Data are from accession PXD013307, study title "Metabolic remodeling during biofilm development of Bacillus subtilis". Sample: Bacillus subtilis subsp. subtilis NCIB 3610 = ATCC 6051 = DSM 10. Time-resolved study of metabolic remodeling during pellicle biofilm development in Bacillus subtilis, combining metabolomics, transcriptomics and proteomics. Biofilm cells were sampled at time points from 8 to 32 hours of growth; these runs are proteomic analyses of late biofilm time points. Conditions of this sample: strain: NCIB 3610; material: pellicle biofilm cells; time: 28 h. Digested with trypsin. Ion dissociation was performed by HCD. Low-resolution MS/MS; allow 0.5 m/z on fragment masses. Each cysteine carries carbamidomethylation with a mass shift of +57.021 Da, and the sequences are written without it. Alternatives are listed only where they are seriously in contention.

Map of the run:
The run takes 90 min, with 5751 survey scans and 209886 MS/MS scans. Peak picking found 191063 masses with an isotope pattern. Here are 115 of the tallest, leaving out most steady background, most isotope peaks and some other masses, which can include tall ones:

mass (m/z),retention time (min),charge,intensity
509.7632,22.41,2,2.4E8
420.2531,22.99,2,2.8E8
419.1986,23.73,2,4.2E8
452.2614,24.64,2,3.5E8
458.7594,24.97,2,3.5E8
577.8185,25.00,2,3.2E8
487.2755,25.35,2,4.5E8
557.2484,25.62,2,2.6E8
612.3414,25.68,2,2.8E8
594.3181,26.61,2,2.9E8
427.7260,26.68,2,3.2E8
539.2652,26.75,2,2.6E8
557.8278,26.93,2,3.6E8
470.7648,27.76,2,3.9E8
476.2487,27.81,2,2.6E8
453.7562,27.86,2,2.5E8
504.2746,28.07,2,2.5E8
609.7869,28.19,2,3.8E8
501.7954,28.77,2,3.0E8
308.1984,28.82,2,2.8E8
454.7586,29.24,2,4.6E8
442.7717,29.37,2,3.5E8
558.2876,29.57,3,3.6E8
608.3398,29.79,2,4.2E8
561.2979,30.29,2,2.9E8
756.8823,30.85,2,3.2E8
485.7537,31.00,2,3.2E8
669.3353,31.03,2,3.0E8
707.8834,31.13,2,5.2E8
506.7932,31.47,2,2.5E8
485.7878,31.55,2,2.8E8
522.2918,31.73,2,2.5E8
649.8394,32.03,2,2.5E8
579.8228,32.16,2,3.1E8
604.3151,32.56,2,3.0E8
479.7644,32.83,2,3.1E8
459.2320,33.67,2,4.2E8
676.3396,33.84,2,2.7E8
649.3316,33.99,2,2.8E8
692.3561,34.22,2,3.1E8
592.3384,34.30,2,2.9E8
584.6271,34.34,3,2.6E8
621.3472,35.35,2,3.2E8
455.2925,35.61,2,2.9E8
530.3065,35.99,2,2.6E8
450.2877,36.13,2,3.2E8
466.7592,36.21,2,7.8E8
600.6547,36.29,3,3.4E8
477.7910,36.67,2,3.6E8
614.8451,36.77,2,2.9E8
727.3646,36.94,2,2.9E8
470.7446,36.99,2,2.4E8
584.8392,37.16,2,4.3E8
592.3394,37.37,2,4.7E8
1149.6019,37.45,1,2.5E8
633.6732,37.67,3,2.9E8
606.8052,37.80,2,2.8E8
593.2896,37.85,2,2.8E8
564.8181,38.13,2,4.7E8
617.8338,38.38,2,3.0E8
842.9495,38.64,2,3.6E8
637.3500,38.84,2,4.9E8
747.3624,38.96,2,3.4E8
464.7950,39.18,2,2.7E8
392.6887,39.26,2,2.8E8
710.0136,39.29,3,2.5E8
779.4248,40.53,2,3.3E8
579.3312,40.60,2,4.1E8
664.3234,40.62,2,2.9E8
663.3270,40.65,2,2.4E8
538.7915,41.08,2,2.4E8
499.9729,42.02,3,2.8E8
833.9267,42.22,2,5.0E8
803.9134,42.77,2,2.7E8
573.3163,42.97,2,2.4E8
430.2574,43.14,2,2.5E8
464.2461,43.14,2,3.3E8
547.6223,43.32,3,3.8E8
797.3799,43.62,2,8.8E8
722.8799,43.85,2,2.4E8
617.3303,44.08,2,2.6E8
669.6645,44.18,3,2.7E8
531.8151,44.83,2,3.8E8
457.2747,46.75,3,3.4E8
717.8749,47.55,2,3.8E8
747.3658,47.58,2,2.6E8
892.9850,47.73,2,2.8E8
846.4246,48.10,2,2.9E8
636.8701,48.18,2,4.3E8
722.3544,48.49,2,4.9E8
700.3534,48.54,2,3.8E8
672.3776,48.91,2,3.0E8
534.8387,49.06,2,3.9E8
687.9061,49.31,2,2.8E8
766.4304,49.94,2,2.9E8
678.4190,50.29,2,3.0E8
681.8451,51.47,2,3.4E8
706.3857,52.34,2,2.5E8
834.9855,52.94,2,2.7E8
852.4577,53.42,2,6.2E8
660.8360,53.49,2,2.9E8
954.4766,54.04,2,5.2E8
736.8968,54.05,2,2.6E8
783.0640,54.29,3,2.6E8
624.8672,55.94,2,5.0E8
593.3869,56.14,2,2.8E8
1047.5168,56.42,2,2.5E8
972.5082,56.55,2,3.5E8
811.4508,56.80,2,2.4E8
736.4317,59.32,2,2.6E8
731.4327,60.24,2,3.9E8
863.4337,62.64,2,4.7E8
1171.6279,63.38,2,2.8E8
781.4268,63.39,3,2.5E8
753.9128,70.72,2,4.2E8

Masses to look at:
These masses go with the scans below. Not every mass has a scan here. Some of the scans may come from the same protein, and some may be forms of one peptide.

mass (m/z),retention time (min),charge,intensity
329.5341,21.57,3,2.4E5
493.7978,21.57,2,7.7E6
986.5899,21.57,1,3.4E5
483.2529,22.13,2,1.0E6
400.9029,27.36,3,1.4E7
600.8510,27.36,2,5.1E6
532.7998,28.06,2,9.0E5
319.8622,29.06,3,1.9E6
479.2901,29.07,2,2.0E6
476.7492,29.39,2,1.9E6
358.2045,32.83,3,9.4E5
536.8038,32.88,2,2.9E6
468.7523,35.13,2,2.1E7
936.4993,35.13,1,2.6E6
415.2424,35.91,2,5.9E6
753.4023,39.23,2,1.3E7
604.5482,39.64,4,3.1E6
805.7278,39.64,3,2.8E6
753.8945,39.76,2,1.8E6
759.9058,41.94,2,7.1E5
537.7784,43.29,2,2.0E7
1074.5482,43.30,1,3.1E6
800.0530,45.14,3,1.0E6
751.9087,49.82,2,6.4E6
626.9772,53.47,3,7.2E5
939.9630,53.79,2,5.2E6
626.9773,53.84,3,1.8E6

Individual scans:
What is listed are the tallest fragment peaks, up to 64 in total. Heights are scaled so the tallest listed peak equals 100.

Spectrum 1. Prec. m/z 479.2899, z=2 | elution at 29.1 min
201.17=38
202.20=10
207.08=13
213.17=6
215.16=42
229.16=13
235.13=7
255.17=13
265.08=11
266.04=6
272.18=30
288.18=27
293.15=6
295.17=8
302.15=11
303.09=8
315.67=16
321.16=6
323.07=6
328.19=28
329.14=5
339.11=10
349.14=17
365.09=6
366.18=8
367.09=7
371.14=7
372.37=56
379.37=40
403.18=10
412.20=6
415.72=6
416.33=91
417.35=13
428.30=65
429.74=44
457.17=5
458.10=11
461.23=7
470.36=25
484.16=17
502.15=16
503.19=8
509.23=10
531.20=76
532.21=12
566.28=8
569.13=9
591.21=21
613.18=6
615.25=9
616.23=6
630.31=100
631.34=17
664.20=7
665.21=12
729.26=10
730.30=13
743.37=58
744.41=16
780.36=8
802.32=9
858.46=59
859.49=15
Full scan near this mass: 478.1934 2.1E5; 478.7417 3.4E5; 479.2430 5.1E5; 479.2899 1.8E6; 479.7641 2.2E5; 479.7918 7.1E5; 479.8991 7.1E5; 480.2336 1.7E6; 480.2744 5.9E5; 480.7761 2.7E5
Identified fragments:
* 215.16 = b2
* 315.67 = y5++
* 328.19 = b3
* 372.37 = y6++
* 416.33 = y3
* 417.35 = y3 13C
* 429.74 = y7++
* 470.36 = parent-H2O++
* 531.20 = y4
* 532.21 = y4 13C
* 630.31 = y5
* 631.34 = y5 13C
* 743.37 = y6
* 744.41 = y6 13C
* 858.46 = y7
* 859.49 = y7 13C
Best candidate: VDIVDLRK (confidence 0.99)
Source protein: Phosphate import ATP-binding protein PstB 1 (pstB1, P46342)

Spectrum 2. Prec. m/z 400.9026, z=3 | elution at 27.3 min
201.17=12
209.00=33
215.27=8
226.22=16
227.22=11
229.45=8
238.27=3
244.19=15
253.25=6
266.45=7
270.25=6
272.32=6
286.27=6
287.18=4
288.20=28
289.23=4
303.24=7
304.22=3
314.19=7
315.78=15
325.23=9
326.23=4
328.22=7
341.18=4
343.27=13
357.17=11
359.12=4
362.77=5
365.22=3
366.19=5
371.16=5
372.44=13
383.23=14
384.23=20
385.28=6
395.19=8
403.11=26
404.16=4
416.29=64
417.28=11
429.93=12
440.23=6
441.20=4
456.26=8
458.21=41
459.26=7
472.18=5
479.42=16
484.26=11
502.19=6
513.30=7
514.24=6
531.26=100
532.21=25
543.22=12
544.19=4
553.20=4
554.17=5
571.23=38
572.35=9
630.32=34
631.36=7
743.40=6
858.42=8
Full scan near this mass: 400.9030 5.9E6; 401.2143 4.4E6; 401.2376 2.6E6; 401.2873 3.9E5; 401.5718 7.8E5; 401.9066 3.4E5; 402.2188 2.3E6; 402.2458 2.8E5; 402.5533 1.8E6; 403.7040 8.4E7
Against scan 1, the neutral mass is about 243.12 Da heavier. Recurring here: scan 1's y3, y4, y5, y5++, y6, y6++, y7 and y7++. Moved by the same mass: that scan's b2 to 458.21 (b4 here), b3 to 571.23 (b5 here).
Identified fragments:
* 209.00 = y3++
* 226.22 = b2-H2O
* 244.19 = b2
* 303.24 = y2
* 315.78 = y5++
* 325.23 = b3-H2O
* 343.27 = b3
* 372.44 = y6++
* 384.23 = b7-H2O++
* 395.19 = parent-H2O+++
* 416.29 = y3
* 417.28 = y3 13C
* 429.93 = y7++
* 440.23 = b4-H2O
* 458.21 = b4
* 459.26 = b4 13C
* 479.42 = y8++
* 513.30 = y4-H2O
* 531.26 = y4
* 532.21 = y4 13C
* 571.23 = b5
* 572.35 = b5 13C
* 630.32 = y5
* 631.36 = y5 13C
* 743.40 = y6
* 858.42 = y7
Best candidate: DKVDIVDLRK (confidence 0.99)
Source protein: Phosphate import ATP-binding protein PstB 1 (pstB1, P46342)

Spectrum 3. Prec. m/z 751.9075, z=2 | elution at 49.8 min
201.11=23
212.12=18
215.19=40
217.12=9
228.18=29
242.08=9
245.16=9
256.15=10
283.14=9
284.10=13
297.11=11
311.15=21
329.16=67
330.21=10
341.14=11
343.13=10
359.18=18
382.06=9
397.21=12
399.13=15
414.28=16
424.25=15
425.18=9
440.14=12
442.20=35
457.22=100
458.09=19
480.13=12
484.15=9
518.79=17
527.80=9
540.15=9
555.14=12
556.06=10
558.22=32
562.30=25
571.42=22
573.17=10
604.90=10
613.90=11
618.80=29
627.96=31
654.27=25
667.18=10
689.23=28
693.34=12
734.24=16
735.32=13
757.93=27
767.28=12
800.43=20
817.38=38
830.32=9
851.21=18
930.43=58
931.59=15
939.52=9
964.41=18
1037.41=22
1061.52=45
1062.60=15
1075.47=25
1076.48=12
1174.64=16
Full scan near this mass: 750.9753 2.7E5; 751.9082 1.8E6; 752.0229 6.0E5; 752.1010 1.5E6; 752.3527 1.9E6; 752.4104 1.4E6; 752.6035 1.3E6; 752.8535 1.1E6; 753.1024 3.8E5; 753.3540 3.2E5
Identified fragments:
* 215.19 = b2
* 228.18 = y2-H2O
* 311.15 = b3-H2O
* 329.16 = b3
* 343.13 = y3-NH3
* 414.28 = a4
* 424.25 = b4-H2O
* 442.20 = b4
* 457.22 = y4
* 458.09 = y4 13C
* 558.22 = y5
* 573.17 = b5
* 689.23 = y6
* 817.38 = y7
* 930.43 = y8
* 931.59 = y8 13C
* 1061.52 = y9
* 1062.60 = y9 13C
* 1174.64 = y10
Best candidate: TLNLMIQMTPNVK (confidence 0.99)
Source protein: Phosphate import ATP-binding protein PstB 1 (pstB1, P46342)

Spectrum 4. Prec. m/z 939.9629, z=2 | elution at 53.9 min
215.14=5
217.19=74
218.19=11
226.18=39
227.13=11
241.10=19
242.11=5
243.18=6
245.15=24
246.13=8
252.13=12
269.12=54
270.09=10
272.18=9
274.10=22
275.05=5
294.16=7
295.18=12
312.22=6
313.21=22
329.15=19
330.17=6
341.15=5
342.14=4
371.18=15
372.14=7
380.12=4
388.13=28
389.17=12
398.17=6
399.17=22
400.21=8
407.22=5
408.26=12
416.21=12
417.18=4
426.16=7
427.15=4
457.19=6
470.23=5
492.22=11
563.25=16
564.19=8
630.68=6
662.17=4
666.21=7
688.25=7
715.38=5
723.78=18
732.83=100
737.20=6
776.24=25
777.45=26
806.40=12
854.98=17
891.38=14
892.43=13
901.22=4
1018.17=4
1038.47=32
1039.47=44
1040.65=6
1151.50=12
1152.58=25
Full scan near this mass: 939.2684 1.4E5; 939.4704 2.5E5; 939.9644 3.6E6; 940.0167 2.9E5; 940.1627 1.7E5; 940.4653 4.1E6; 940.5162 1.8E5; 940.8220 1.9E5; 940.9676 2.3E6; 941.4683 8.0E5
Identified fragments:
* 241.10 = a3
* 252.13 = b3-NH3
* 269.12 = b3
* 272.18 = y2
* 312.22 = y3-NH3
* 329.15 = y3
* 388.13 = a4
* 398.17 = b4-H2O
* 399.17 = b4-NH3
* 400.21 = b4-NH3 13C
* 416.21 = b4
* 417.18 = b4 13C
* 492.22 = y4
* 563.25 = y5
* 732.83 = y13++
* 776.24 = y7
* 806.40 = y14++
* 891.38 = y8
* 1038.47 = y9
* 1151.50 = y10
Best candidate: GNPFPQSIFDNVAYGPR (confidence 0.99)
Source protein: Phosphate import ATP-binding protein PstB 1 (pstB1, P46342)

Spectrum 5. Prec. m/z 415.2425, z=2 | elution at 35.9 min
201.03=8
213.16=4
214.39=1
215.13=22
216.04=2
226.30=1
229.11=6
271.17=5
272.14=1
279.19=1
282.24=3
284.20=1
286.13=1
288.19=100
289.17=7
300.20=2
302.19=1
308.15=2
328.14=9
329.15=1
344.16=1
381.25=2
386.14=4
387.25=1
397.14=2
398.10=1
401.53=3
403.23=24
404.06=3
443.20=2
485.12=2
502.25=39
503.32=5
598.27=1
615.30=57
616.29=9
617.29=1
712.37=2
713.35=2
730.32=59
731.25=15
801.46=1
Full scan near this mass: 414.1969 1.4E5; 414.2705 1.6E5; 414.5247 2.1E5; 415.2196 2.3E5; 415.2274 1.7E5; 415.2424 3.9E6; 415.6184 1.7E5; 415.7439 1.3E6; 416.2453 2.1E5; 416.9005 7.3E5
Against scan 1, the neutral mass is about 128.09 Da lighter. Recurring here: that scan's b2 and b3. Shifted by that mass, divided by the ion's charge: that scan's y3 to 288.19 (y2 here), y4 to 403.23 (y3 here), y5 to 502.25 (y4 here), y6 to 615.30 (y5 here), y6++ to 308.15 (y5++ here).
Identified fragments:
* 215.13 = b2
* 271.17 = y2-NH3
* 288.19 = y2
* 300.20 = a3
* 308.15 = y5++
* 328.14 = b3
* 386.14 = y3-NH3
* 387.25 = y3-NH3 13C
* 403.23 = y3
* 404.06 = y3 13C
* 502.25 = y4
* 503.32 = y4 13C
* 615.30 = y5
* 616.29 = y5 13C
* 730.32 = y6
* 731.25 = y6 13C
Best candidate: VDIVDLR (confidence 0.99)
Source protein: Phosphate import ATP-binding protein PstB 1 (pstB1, P46342)

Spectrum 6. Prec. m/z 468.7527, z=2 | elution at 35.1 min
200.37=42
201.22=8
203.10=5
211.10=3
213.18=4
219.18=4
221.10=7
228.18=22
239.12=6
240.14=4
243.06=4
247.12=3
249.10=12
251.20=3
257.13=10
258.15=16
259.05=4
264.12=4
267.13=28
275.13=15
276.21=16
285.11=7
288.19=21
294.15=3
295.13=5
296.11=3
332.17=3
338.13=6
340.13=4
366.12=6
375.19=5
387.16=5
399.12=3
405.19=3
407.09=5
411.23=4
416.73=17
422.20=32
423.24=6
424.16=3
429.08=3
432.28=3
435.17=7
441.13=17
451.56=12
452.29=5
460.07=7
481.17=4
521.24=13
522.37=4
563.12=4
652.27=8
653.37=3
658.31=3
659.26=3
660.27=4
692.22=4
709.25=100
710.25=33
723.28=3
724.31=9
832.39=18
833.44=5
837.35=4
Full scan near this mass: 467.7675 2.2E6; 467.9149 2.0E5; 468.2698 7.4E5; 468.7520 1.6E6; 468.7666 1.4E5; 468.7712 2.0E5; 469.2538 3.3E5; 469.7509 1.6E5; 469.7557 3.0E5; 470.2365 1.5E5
Identified fragments:
* 211.10 = b2-NH3
* 228.18 = b2
* 257.13 = a3 or y2-H2O
* 258.15 = y2-NH3
* 267.13 = b3-H2O
* 275.13 = y2
* 285.11 = b3
* 399.12 = b4-NH3
* 405.19 = y3-NH3
* 422.20 = y3
* 423.24 = y3 13C
* 521.24 = y4
* 522.37 = y4 13C
* 652.27 = y5
* 653.37 = y5 13C
* 709.25 = y6
* 710.25 = y6 13C
Best candidate: NIGMVFQK (confidence 0.99)
Source protein: Phosphate import ATP-binding protein PstB 1 (pstB1, P46342)

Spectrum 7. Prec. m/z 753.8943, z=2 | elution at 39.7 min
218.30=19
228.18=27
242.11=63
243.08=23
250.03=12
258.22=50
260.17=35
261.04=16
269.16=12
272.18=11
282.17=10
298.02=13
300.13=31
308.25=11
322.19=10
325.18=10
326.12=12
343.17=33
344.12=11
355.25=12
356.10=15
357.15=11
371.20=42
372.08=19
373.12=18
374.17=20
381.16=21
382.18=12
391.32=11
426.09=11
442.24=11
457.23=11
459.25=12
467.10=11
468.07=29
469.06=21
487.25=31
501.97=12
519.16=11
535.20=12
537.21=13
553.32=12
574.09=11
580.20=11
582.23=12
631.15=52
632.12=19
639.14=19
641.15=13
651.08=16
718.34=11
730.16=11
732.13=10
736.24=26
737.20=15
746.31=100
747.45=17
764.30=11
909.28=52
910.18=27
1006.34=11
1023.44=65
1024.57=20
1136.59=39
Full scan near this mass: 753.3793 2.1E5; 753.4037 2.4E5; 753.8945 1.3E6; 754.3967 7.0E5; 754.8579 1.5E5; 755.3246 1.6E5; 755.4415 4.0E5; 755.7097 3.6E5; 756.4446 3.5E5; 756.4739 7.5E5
Identified fragments:
* 242.11 = b3
* 260.17 = y2
* 343.17 = a4
* 355.25 = y3-H2O
* 371.20 = b4
* 487.25 = y4
* 580.20 = b6-H2O
* 631.15 = y6
* 632.12 = y6 13C
* 746.31 = y7
* 747.45 = y7 13C
* 909.28 = y8
* 910.18 = y8 13C
* 1023.44 = y9
* 1024.57 = y9 13C
* 1136.59 = y10
Best candidate: LAGELNYN[+0.9840]GSNILK (confidence 0.95)
Source protein: Phosphate import ATP-binding protein PstB 1 (pstB1, P46342)

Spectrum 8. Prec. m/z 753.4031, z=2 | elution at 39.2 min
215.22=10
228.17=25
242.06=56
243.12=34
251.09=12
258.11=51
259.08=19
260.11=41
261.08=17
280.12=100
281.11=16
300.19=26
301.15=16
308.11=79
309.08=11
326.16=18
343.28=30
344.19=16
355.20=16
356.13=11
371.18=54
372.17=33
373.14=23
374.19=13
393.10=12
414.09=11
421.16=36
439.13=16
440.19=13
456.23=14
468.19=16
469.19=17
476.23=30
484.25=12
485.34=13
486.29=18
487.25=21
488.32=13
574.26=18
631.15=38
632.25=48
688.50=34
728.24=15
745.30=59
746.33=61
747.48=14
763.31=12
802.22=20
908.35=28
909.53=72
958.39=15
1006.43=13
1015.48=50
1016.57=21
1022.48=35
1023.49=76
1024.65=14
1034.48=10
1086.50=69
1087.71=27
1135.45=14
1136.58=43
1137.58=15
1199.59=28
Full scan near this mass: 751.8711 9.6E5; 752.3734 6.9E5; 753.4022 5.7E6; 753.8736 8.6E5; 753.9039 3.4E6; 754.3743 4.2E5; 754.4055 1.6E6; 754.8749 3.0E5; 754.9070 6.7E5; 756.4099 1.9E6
Against scan 7, this peptide measures about 0.98 Da lighter. Shared peaks include scan 7's b3, b4, y2 and y4.
Identified fragments:
* 242.06 = b3
* 260.11 = y2
* 355.20 = y3-H2O
* 371.18 = b4
* 456.23 = a5
* 469.19 = y4-H2O
* 484.25 = b5
* 487.25 = y4
* 574.26 = y5
* 745.30 = y7
* 908.35 = y8
* 1022.48 = y9
* 1135.45 = y10
Best candidate: LAGELNYNGSNILK (confidence 0.99)
Source protein: Phosphate import ATP-binding protein PstB 1 (pstB1, P46342)

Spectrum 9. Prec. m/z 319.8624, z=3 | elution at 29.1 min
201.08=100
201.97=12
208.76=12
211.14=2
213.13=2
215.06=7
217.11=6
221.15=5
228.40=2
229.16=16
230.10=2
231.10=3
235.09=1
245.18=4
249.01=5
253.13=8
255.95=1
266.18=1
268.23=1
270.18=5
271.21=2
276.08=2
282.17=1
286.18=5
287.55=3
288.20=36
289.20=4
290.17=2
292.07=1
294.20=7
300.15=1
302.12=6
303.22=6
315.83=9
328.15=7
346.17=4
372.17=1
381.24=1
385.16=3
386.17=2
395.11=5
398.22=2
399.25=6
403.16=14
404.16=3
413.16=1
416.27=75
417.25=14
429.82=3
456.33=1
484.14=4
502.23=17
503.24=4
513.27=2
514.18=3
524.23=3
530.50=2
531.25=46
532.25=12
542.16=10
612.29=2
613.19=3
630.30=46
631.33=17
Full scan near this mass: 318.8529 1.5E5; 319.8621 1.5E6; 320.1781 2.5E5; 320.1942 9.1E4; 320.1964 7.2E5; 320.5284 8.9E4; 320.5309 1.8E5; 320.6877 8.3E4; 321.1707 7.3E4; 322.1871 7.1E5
The same neutral mass as scan 1, at another charge and at about the same time. Recurring here: scan 1's b2, y3, y4, y5, y5++ and y7++.
Identified fragments:
* 208.76 = y3++
* 215.06 = b2
* 303.22 = y2
* 315.83 = y5++
* 416.27 = y3
* 417.25 = y3 13C
* 429.82 = y7++
* 524.23 = b5-H2O
* 531.25 = y4
* 532.25 = y4 13C
* 542.16 = b5
* 630.30 = y5
* 631.33 = y5 13C
Best candidate: VDIVDLRK (confidence 0.99)
Source protein: Phosphate import ATP-binding protein PstB 1 (pstB1, P46342)

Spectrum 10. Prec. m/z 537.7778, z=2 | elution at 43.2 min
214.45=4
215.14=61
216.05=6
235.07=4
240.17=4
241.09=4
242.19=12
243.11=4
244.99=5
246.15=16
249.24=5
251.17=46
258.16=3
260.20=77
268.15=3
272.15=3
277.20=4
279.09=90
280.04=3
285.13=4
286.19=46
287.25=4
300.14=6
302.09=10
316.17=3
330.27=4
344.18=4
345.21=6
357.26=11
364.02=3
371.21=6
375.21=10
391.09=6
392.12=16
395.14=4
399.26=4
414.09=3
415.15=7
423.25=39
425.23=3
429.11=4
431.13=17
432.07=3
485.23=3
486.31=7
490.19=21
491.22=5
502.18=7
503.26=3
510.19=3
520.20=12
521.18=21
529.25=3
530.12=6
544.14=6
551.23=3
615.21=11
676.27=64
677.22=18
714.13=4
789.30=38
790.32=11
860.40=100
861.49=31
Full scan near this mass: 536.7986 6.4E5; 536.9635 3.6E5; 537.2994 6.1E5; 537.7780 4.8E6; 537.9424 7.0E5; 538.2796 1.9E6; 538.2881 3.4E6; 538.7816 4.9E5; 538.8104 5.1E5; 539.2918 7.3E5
Identified fragments:
* 215.14 = b2
* 246.15 = y2
* 258.16 = a3
* 268.15 = b3-H2O
* 286.19 = b3
* 357.26 = y3-H2O
* 371.21 = a4
* 375.21 = y3
* 399.26 = b4
* 431.13 = y7++
* 490.19 = y4
* 491.22 = y4 13C
* 676.27 = y5
* 677.22 = y5 13C
* 789.30 = y6
* 790.32 = y6 13C
* 860.40 = y7
* 861.49 = y7 13C
Best candidate: DVALWDEVK (confidence 0.99)
Source protein: Phosphate import ATP-binding protein PstB 1 (pstB1, P46342)

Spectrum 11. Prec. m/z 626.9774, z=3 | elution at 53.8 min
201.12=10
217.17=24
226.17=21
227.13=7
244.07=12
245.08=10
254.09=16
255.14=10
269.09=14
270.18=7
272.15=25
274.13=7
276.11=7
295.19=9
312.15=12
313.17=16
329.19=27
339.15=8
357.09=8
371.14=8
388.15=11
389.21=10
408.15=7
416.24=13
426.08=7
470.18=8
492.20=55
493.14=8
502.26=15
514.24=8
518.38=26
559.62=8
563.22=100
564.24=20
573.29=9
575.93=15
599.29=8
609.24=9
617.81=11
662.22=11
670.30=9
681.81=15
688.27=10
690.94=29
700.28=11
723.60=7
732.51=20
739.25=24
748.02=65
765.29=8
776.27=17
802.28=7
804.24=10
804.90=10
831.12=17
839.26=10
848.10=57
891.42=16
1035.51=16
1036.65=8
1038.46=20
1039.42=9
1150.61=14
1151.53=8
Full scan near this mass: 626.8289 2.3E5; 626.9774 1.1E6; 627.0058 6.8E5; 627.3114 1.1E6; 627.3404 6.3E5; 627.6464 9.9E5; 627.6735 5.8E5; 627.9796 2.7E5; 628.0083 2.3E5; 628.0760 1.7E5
Same neutral mass as scan 4, in a different charge state and at about the same time. Recurring here: scan 4's b4, y2, y3, y4, y5, y8, y9 and y13++.
Identified fragments:
* 254.09 = y2-H2O
* 269.09 = b3
* 272.15 = y2
* 312.15 = y3-NH3
* 329.19 = y3
* 388.15 = a4
* 416.24 = b4
* 492.20 = y4
* 493.14 = y4 13C
* 563.22 = y5
* 564.24 = y5 13C
* 609.24 = b11++
* 662.22 = y6
* 700.28 = a7
* 732.51 = y13++
* 776.27 = y7 or b14++
* 891.42 = y8
* 1038.46 = y9
* 1039.42 = y9 13C
Best candidate: GNPFPQSIFDNVAYGPR (confidence 0.99)
Source protein: Phosphate import ATP-binding protein PstB 1 (pstB1, P46342)

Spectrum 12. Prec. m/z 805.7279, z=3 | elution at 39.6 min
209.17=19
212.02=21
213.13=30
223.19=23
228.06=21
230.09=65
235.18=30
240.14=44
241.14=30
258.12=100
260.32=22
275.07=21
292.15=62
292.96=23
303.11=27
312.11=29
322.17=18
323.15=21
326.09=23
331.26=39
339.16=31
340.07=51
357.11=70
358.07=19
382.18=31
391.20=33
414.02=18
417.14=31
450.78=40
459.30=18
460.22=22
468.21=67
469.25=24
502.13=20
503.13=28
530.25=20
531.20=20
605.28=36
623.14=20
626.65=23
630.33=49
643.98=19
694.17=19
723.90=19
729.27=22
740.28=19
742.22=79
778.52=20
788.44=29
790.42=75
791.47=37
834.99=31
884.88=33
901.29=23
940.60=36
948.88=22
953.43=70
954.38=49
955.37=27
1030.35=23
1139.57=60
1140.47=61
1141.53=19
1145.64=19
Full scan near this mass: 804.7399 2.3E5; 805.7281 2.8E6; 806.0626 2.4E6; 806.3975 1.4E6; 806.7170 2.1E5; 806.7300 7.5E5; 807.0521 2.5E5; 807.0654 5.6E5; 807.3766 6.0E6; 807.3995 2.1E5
Identified fragments:
* 230.09 = a2
* 258.12 = b2
* 303.11 = y5++
* 331.26 = y3
* 339.16 = b3-H2O
* 340.07 = b3-NH3
* 357.11 = b3
* 358.07 = b3 13C
* 468.21 = y4
* 469.25 = y4 13C
* 502.13 = b4-H2O
* 503.13 = b4-NH3
* 605.28 = y5
* 626.65 = y10++
* 729.27 = b6-H2O
* 790.42 = y7
* 791.47 = y7 13C
* 834.99 = y14++
* 884.88 = y15++
* 901.29 = b8-NH3
* 948.88 = y16++
* 953.43 = y8
* 954.38 = y8 13C
* 1030.35 = y17++
* 1139.57 = y9
Best candidate: QEVYQVNGMNLWYGQHHALK (confidence 0.99)
Source protein: Phosphate import ATP-binding protein PstB 1 (pstB1, P46342)

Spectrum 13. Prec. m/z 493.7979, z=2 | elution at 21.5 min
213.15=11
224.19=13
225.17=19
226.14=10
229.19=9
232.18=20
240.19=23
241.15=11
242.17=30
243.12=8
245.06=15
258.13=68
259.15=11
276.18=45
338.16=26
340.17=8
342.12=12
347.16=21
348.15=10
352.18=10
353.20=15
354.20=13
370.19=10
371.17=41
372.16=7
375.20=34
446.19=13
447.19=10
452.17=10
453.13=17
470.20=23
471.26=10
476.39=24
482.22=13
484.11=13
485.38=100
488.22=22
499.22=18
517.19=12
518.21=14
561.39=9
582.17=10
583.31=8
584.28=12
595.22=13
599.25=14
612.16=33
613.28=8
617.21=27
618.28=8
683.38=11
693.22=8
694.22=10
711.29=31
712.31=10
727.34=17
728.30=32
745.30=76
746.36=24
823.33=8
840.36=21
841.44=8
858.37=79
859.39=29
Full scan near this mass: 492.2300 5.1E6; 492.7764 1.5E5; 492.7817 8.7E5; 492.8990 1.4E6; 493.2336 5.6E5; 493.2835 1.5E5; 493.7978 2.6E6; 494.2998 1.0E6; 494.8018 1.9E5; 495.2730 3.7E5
Identified fragments:
* 242.17 = b2
* 276.18 = y2
* 342.12 = a3
* 352.18 = b3-H2O
* 353.20 = b3-NH3
* 370.19 = b3
* 375.20 = y3
* 470.20 = y4-H2O
* 471.26 = y4-H2O 13C
* 488.22 = y4
* 499.22 = b4
* 595.22 = b5-NH3
* 599.25 = y5-H2O
* 612.16 = b5
* 613.28 = b5 13C
* 617.21 = y5
* 618.28 = y5 13C
* 711.29 = b6
* 712.31 = b6 13C
* 727.34 = y6-H2O
* 728.30 = y6-NH3
* 745.30 = y6
* 746.36 = y6 13C
* 823.33 = b7-NH3
* 840.36 = b7
* 858.37 = y7
* 859.39 = y7 13C
Best candidate: KLQEIVEK (confidence 0.99)
Source protein: Phosphate import ATP-binding protein PstB 1 (pstB1, P46342)

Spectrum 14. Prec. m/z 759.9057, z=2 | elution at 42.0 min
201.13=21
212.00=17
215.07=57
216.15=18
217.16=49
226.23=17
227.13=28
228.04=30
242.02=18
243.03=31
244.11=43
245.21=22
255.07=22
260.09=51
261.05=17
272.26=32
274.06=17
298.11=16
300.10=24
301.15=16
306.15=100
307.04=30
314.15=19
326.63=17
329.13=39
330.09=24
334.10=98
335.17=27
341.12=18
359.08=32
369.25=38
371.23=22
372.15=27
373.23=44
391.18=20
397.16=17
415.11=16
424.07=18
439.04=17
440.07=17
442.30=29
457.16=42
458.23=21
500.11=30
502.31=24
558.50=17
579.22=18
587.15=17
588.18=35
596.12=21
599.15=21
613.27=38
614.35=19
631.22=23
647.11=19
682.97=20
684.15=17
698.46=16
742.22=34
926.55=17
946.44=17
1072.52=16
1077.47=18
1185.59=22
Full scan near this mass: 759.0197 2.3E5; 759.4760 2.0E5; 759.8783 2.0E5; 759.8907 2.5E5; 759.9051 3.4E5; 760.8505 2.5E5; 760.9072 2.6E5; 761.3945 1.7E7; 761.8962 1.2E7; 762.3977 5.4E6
Relative to scan 3, this peptide measures about 16.00 Da heavier. Recurring here: that scan's b2, b3, b4, y4 and y5. Shifted by that mass: scan 3's y8 to 946.44, y9 to 1077.47.
Identified fragments:
* 215.07 = b2
* 228.04 = y2-H2O
* 329.13 = b3
* 424.07 = b4-H2O
* 442.30 = b4
* 457.16 = y4
* 558.50 = y5
* 946.44 = y8
* 1077.47 = y9
Best candidate: TLNLMIQM[+15.9949]TPNVK (confidence 0.70); TLNLM[+15.9949]IQMTPNVK (confidence 0.20)
These differ only in where the modification sits.
Source protein: Phosphate import ATP-binding protein PstB 1 (pstB1, P46342)

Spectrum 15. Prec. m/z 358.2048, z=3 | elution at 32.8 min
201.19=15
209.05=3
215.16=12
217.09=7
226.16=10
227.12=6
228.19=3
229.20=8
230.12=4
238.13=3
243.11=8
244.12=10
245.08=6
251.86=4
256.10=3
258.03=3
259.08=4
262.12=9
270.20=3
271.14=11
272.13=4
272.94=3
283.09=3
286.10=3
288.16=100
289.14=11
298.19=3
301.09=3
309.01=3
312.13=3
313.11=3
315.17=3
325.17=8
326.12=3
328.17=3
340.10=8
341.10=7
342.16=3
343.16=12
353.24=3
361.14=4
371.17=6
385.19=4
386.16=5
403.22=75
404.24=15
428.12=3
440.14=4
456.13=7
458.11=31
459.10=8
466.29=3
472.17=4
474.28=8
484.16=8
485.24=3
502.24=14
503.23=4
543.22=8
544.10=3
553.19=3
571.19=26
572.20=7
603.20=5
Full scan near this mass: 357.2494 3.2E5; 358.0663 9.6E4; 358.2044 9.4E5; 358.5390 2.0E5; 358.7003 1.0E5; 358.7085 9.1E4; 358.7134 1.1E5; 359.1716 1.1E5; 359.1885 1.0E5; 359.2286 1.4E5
Against scan 2, this peptide measures about 128.09 Da lighter. Recurring here: that scan's b2, b3, b4 and b5. Shifted by that mass: that scan's y3 to 288.16 (y2 here), y4 to 403.22 (y3 here), y5 to 502.24 (y4 here).
Identified fragments:
* 226.16 = b2-H2O
* 244.12 = b2
* 271.14 = y2-NH3
* 288.16 = y2
* 315.17 = a3
* 325.17 = b3-H2O
* 343.16 = b3
* 403.22 = y3
* 404.24 = y3 13C
* 458.11 = b4
* 459.10 = b4 13C
* 502.24 = y4
* 503.23 = y4 13C
* 571.19 = b5
* 572.20 = b5 13C
Best candidate: DKVDIVDLR (confidence 0.99)
Source protein: Phosphate import ATP-binding protein PstB 1 (pstB1, P46342)

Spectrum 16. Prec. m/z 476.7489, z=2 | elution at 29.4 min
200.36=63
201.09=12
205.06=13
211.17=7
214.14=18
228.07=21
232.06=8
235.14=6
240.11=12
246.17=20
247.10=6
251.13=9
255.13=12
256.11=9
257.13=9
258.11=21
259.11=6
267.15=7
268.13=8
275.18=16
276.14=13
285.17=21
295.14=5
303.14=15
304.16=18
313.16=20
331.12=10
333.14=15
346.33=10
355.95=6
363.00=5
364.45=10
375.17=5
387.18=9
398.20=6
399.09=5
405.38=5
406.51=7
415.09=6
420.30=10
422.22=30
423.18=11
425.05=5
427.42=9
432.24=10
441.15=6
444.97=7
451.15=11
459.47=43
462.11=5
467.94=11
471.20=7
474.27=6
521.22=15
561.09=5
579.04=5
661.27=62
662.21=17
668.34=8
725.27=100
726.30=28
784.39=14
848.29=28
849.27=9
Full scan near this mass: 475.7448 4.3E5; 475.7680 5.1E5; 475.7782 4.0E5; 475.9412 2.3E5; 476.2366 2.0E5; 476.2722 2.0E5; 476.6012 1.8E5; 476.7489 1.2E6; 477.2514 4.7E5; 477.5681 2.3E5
Relative to scan 6, this peptide measures about 15.99 Da heavier. Recurring here: that scan's b2, b3, y2, y3 and y4. Moved by the same mass: scan 6's y5 to 668.34, y6 to 725.27.
Identified fragments:
* 211.17 = b2-NH3
* 228.07 = b2
* 257.13 = a3 or y2-H2O
* 258.11 = y2-NH3
* 267.15 = b3-H2O
* 268.13 = b3-NH3
* 275.18 = y2
* 285.17 = b3
* 415.09 = b4-NH3
* 422.22 = y3
* 423.18 = y3 13C
* 432.24 = b4
* 467.94 = parent-H2O++
* 521.22 = y4
* 661.27 = b6-NH3
* 662.21 = b6-NH3 13C
* 668.34 = y5
* 725.27 = y6
* 726.30 = y6 13C
Best candidate: NIGM[+15.9949]VFQK (confidence 0.99)
Source protein: Phosphate import ATP-binding protein PstB 1 (pstB1, P46342)

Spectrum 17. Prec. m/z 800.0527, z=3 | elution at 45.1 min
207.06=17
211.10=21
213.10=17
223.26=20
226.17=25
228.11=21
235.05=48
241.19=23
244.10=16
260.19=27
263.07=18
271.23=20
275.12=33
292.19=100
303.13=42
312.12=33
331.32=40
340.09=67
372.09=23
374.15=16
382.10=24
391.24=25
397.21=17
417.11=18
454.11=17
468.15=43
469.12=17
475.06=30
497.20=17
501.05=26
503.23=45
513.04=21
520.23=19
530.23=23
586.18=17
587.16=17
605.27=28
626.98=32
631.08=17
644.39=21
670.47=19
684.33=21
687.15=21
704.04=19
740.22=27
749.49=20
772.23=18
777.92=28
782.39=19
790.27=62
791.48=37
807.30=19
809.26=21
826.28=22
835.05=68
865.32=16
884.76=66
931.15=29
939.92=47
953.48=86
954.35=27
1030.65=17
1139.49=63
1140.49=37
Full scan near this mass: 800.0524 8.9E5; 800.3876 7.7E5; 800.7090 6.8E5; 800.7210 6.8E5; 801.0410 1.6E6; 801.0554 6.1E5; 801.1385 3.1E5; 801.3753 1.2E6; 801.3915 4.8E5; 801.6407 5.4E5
Relative to scan 12, this peptide measures about 17.03 Da lighter. The peaks in common include that scan's y5, y5++, y7, y8, y9, y10++, y14++ and y15++. Shifted by that mass: that scan's b2 to 241.19, b3 to 340.09.
Identified fragments:
* 213.10 = a2
* 241.19 = b2
* 260.19 = y2
* 303.13 = y5++
* 312.12 = a3
* 331.32 = y3
* 340.09 = b3
* 468.15 = y4
* 469.12 = y4 13C
* 503.23 = b4
* 605.27 = y5
* 626.98 = y10++
* 631.08 = b5
* 687.15 = y17+++
* 749.49 = y12++
* 777.92 = y13++
* 790.27 = y7
* 835.05 = y14++
* 884.76 = y15++
* 953.48 = y8
* 954.35 = y8 13C
* 1139.49 = y9
* 1140.49 = y9 13C
Best candidate: [-17.0265]-QEVYQVNGMNLWYGQHHALK (confidence 0.99)
Source protein: Phosphate import ATP-binding protein PstB 1 (pstB1, P46342)

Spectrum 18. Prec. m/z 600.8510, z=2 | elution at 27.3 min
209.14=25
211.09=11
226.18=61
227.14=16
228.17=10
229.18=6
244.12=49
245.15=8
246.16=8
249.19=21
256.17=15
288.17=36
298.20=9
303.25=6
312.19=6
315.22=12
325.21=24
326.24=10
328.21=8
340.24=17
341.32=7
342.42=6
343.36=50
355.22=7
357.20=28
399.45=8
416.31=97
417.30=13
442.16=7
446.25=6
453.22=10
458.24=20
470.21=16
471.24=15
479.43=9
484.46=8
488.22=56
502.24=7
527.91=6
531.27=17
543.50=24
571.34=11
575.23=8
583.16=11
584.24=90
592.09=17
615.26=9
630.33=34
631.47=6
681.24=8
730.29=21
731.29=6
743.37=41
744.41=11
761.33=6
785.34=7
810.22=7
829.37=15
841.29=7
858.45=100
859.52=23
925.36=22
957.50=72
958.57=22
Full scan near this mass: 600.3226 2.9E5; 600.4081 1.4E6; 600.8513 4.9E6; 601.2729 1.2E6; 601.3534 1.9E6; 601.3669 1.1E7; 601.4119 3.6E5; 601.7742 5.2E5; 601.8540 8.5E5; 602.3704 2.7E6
The same neutral mass as scan 2, at another charge and at about the same time. The peaks in common include that scan's b5, y2, y3, y4, y5, y6, y7 and y8++.
Identified fragments:
* 244.12 = b2
* 303.25 = y2
* 315.22 = a3
* 325.21 = b3-H2O
* 416.31 = y3
* 417.30 = y3 13C
* 458.24 = b4
* 479.43 = y8++
* 531.27 = y4
* 543.50 = y9++
* 571.34 = b5
* 592.09 = parent-H2O++
* 630.33 = y5
* 631.47 = y5 13C
* 743.37 = y6
* 744.41 = y6 13C
* 785.34 = b7
* 858.45 = y7
* 859.52 = y7 13C
* 957.50 = y8
* 958.57 = y8 13C
Best candidate: DKVDIVDLRK (confidence 0.99)
Source protein: Phosphate import ATP-binding protein PstB 1 (pstB1, P46342)

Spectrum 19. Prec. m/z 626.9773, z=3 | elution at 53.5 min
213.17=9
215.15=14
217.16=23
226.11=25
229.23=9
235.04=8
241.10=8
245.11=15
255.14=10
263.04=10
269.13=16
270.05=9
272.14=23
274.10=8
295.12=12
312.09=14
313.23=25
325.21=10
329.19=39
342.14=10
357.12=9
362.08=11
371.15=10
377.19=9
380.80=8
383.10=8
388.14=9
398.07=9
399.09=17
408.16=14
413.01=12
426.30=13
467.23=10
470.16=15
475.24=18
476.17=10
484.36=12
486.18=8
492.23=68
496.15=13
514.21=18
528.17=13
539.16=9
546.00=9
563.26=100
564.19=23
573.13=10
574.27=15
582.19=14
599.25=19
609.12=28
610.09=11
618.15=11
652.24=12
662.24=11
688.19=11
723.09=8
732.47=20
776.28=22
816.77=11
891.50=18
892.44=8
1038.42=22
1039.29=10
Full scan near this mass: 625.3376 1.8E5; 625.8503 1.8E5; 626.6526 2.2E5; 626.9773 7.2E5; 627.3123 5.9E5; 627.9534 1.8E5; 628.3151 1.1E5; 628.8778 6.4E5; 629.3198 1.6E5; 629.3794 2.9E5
The same precursor as scan 11 and at about the same time. The peaks in common include that scan's y2, y3, y4, y5, y6, y8, y9 and y13++.
Identified fragments:
* 241.10 = a3
* 255.14 = y2-NH3
* 269.13 = b3
* 272.14 = y2
* 312.09 = y3-NH3
* 329.19 = y3
* 475.24 = y4-NH3
* 492.23 = y4
* 496.15 = b5-NH3
* 563.26 = y5
* 564.19 = y5 13C
* 662.24 = y6
* 732.47 = y13++
* 776.28 = y7 or b14++
* 891.50 = y8
* 892.44 = y8 13C
* 1038.42 = y9
* 1039.29 = y9 13C
Best candidate: GNPFPQSIFDNVAYGPR (confidence 0.99)
Source protein: Phosphate import ATP-binding protein PstB 1 (pstB1, P46342)

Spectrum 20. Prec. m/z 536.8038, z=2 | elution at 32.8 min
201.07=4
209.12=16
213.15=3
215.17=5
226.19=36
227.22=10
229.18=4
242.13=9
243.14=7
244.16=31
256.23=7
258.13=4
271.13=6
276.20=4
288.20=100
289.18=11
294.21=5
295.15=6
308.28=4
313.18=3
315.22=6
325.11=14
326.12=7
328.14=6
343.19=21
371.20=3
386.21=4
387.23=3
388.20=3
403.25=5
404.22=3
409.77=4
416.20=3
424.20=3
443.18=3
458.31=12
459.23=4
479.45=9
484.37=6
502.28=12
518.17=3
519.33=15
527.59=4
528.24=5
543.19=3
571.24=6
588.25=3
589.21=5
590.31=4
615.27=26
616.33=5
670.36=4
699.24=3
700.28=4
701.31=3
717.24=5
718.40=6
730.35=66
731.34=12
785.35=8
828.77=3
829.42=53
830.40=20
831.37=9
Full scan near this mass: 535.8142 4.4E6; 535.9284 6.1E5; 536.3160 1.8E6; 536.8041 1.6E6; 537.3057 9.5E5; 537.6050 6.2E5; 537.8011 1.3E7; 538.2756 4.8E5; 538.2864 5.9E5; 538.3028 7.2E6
The same neutral mass as scan 15, in a different charge state and at about the same time. Recurring here: scan 15's b2, b3, b4, b5, y2, y3 and y4.
Identified fragments:
* 226.19 = b2-H2O
* 244.16 = b2
* 271.13 = y2-NH3
* 288.20 = y2
* 315.22 = a3
* 325.11 = b3-H2O
* 343.19 = b3
* 386.21 = y3-NH3
* 403.25 = y3
* 458.31 = b4
* 459.23 = b4 13C
* 479.45 = y8++
* 484.37 = y4-H2O
* 502.28 = y4
* 571.24 = b5
* 615.27 = y5
* 616.33 = y5 13C
* 670.36 = b6
* 730.35 = y6
* 731.34 = y6 13C
* 785.35 = b7
* 829.42 = y7
* 830.40 = y7 13C
Best candidate: DKVDIVDLR (confidence 0.99)
Source protein: Phosphate import ATP-binding protein PstB 1 (pstB1, P46342)

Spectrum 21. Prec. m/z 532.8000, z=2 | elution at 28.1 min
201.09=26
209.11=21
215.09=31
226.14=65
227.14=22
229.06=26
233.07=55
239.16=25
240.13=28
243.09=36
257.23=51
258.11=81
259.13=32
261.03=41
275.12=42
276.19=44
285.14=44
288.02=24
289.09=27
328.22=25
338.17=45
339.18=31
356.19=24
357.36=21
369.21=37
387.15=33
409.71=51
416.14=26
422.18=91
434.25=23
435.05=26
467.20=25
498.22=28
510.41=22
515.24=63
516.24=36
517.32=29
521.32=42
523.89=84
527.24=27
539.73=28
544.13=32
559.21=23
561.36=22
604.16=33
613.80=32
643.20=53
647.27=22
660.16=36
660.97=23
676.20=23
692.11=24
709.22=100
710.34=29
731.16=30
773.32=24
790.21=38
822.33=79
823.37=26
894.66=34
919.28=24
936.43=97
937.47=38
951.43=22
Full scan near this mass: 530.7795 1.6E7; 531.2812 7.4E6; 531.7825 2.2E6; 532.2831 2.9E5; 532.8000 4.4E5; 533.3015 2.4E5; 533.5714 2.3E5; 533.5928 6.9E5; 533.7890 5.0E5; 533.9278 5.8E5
Relative to scan 6, the neutral mass is about 128.09 Da heavier. Recurring here: scan 6's y2, y3, y4 and y6. Shifted by that mass: that scan's b2 to 356.19 (b3 here).
Identified fragments:
* 215.09 = a2
* 243.09 = b2
* 261.03 = y4++
* 275.12 = y2
* 328.22 = a3
* 338.17 = b3-H2O
* 356.19 = b3
* 422.18 = y3
* 521.32 = y4
* 523.89 = parent-H2O++
* 527.24 = b5-NH3
* 544.13 = b5
* 643.20 = b6
* 709.22 = y6
* 710.34 = y6 13C
* 773.32 = b7-NH3
* 790.21 = b7
* 822.33 = y7
* 823.37 = y7 13C
* 936.43 = y8
* 937.47 = y8 13C
Best candidate: KNIGMVFQK (confidence 0.99)
Source protein: Phosphate import ATP-binding protein PstB 1 (pstB1, P46342)

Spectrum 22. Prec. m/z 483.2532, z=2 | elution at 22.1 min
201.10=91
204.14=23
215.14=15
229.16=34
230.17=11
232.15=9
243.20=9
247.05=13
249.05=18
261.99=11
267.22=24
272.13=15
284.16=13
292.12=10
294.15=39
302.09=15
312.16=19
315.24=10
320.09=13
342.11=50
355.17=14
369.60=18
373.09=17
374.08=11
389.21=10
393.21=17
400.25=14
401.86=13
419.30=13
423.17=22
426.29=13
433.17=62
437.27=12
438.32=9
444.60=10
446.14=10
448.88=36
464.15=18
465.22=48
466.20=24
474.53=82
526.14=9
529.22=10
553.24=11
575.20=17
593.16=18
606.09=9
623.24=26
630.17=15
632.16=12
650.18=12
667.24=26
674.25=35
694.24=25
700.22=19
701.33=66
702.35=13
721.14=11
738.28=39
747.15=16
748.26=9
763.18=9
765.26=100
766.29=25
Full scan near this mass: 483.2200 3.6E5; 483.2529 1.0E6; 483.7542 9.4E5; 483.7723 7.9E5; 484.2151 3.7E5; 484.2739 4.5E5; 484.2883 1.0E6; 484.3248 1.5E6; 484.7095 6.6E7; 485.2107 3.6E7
Identified fragments:
* 201.10 = b2
* 272.13 = b3
* 294.15 = y2
* 373.09 = b4
* 393.21 = y3
* 464.15 = y4
* 474.53 = parent-H2O++
* 575.20 = y5-H2O
* 593.16 = y5
* 694.24 = y6
* 765.26 = y7
* 766.29 = y7 13C
Best candidate: SIATEAVM[+15.9949]K (confidence 0.99)
Source protein: Phosphate import ATP-binding protein PstB 1 (pstB1, P46342)

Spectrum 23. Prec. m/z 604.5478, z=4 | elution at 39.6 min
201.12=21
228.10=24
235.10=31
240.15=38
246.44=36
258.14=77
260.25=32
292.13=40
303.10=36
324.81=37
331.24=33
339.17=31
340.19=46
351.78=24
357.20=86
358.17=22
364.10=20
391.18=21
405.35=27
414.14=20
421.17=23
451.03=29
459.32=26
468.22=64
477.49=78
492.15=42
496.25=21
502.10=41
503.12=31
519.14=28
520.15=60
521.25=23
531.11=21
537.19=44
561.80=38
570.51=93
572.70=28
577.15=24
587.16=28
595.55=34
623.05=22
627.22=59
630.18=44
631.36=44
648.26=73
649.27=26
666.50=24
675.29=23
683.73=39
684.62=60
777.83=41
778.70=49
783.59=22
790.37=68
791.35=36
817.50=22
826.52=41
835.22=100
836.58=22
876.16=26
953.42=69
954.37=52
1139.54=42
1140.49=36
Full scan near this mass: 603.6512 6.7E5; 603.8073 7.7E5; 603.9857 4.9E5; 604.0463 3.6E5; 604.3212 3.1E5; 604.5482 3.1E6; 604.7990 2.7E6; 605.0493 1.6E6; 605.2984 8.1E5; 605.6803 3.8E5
Same neutral mass as scan 12, in a different charge state and at about the same time. Recurring here: that scan's b2, b3, y3, y4, y7, y8, y9 and y14++.
Identified fragments:
* 258.14 = b2
* 260.25 = y2
* 331.24 = y3
* 339.17 = b3-H2O
* 357.20 = b3
* 358.17 = b3 13C
* 468.22 = y4
* 519.14 = y13+++
* 520.15 = b4
* 521.25 = b4 13C
* 627.22 = y10++
* 648.26 = b5
* 649.27 = b5 13C
* 683.73 = y11++
* 777.83 = y13++
* 790.37 = y7
* 791.35 = y7 13C
* 835.22 = y14++
* 953.42 = y8
* 954.37 = y8 13C
* 1139.54 = y9
* 1140.49 = y9 13C
Best candidate: QEVYQVNGMNLWYGQHHALK (confidence 0.99)
Source protein: Phosphate import ATP-binding protein PstB 1 (pstB1, P46342)

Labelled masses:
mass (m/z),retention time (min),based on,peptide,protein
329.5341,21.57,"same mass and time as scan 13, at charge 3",KLQEIVEK,pstB1
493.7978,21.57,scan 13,KLQEIVEK,pstB1
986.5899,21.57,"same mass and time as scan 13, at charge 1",KLQEIVEK,pstB1
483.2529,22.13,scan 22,SIATEAVM[+15.9949]K,pstB1
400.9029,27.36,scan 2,DKVDIVDLRK,pstB1
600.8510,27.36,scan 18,DKVDIVDLRK,pstB1
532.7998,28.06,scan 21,KNIGMVFQK,pstB1
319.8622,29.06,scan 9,VDIVDLRK,pstB1
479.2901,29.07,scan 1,VDIVDLRK,pstB1
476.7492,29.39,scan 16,NIGM[+15.9949]VFQK,pstB1
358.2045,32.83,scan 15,DKVDIVDLR,pstB1
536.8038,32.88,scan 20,DKVDIVDLR,pstB1
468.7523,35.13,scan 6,NIGMVFQK,pstB1
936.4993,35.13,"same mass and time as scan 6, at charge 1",NIGMVFQK,pstB1
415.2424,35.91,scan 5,VDIVDLR,pstB1
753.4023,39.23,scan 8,LAGELNYNGSNILK,pstB1
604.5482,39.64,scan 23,QEVYQVNGMNLWYGQHHALK,pstB1
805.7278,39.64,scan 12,QEVYQVNGMNLWYGQHHALK,pstB1
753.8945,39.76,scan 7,LAGELNYN[+0.9840]GSNILK,pstB1
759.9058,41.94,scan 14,TLNLMIQM[+15.9949]TPNVK (site uncertain),pstB1
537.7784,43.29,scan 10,DVALWDEVK,pstB1
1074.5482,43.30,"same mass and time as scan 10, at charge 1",DVALWDEVK,pstB1
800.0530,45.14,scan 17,[-17.0265]-QEVYQVNGMNLWYGQHHALK,pstB1
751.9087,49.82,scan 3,TLNLMIQMTPNVK,pstB1
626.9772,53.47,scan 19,GNPFPQSIFDNVAYGPR,pstB1
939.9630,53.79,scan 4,GNPFPQSIFDNVAYGPR,pstB1
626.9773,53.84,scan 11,GNPFPQSIFDNVAYGPR,pstB1

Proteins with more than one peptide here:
- Scans 1, 2, 3, 4, 5, 6, 7, 8, 9, 10, 11, 12, 13, 14, 15, 16, 17, 18, 19, 20, 21, 22 and 23: 13 peptides of Phosphate import ATP-binding protein PstB 1 (pstB1, P46342). These scans cover residues 2-30, 58-119, 128-135 and 139-147 of its 260 residues.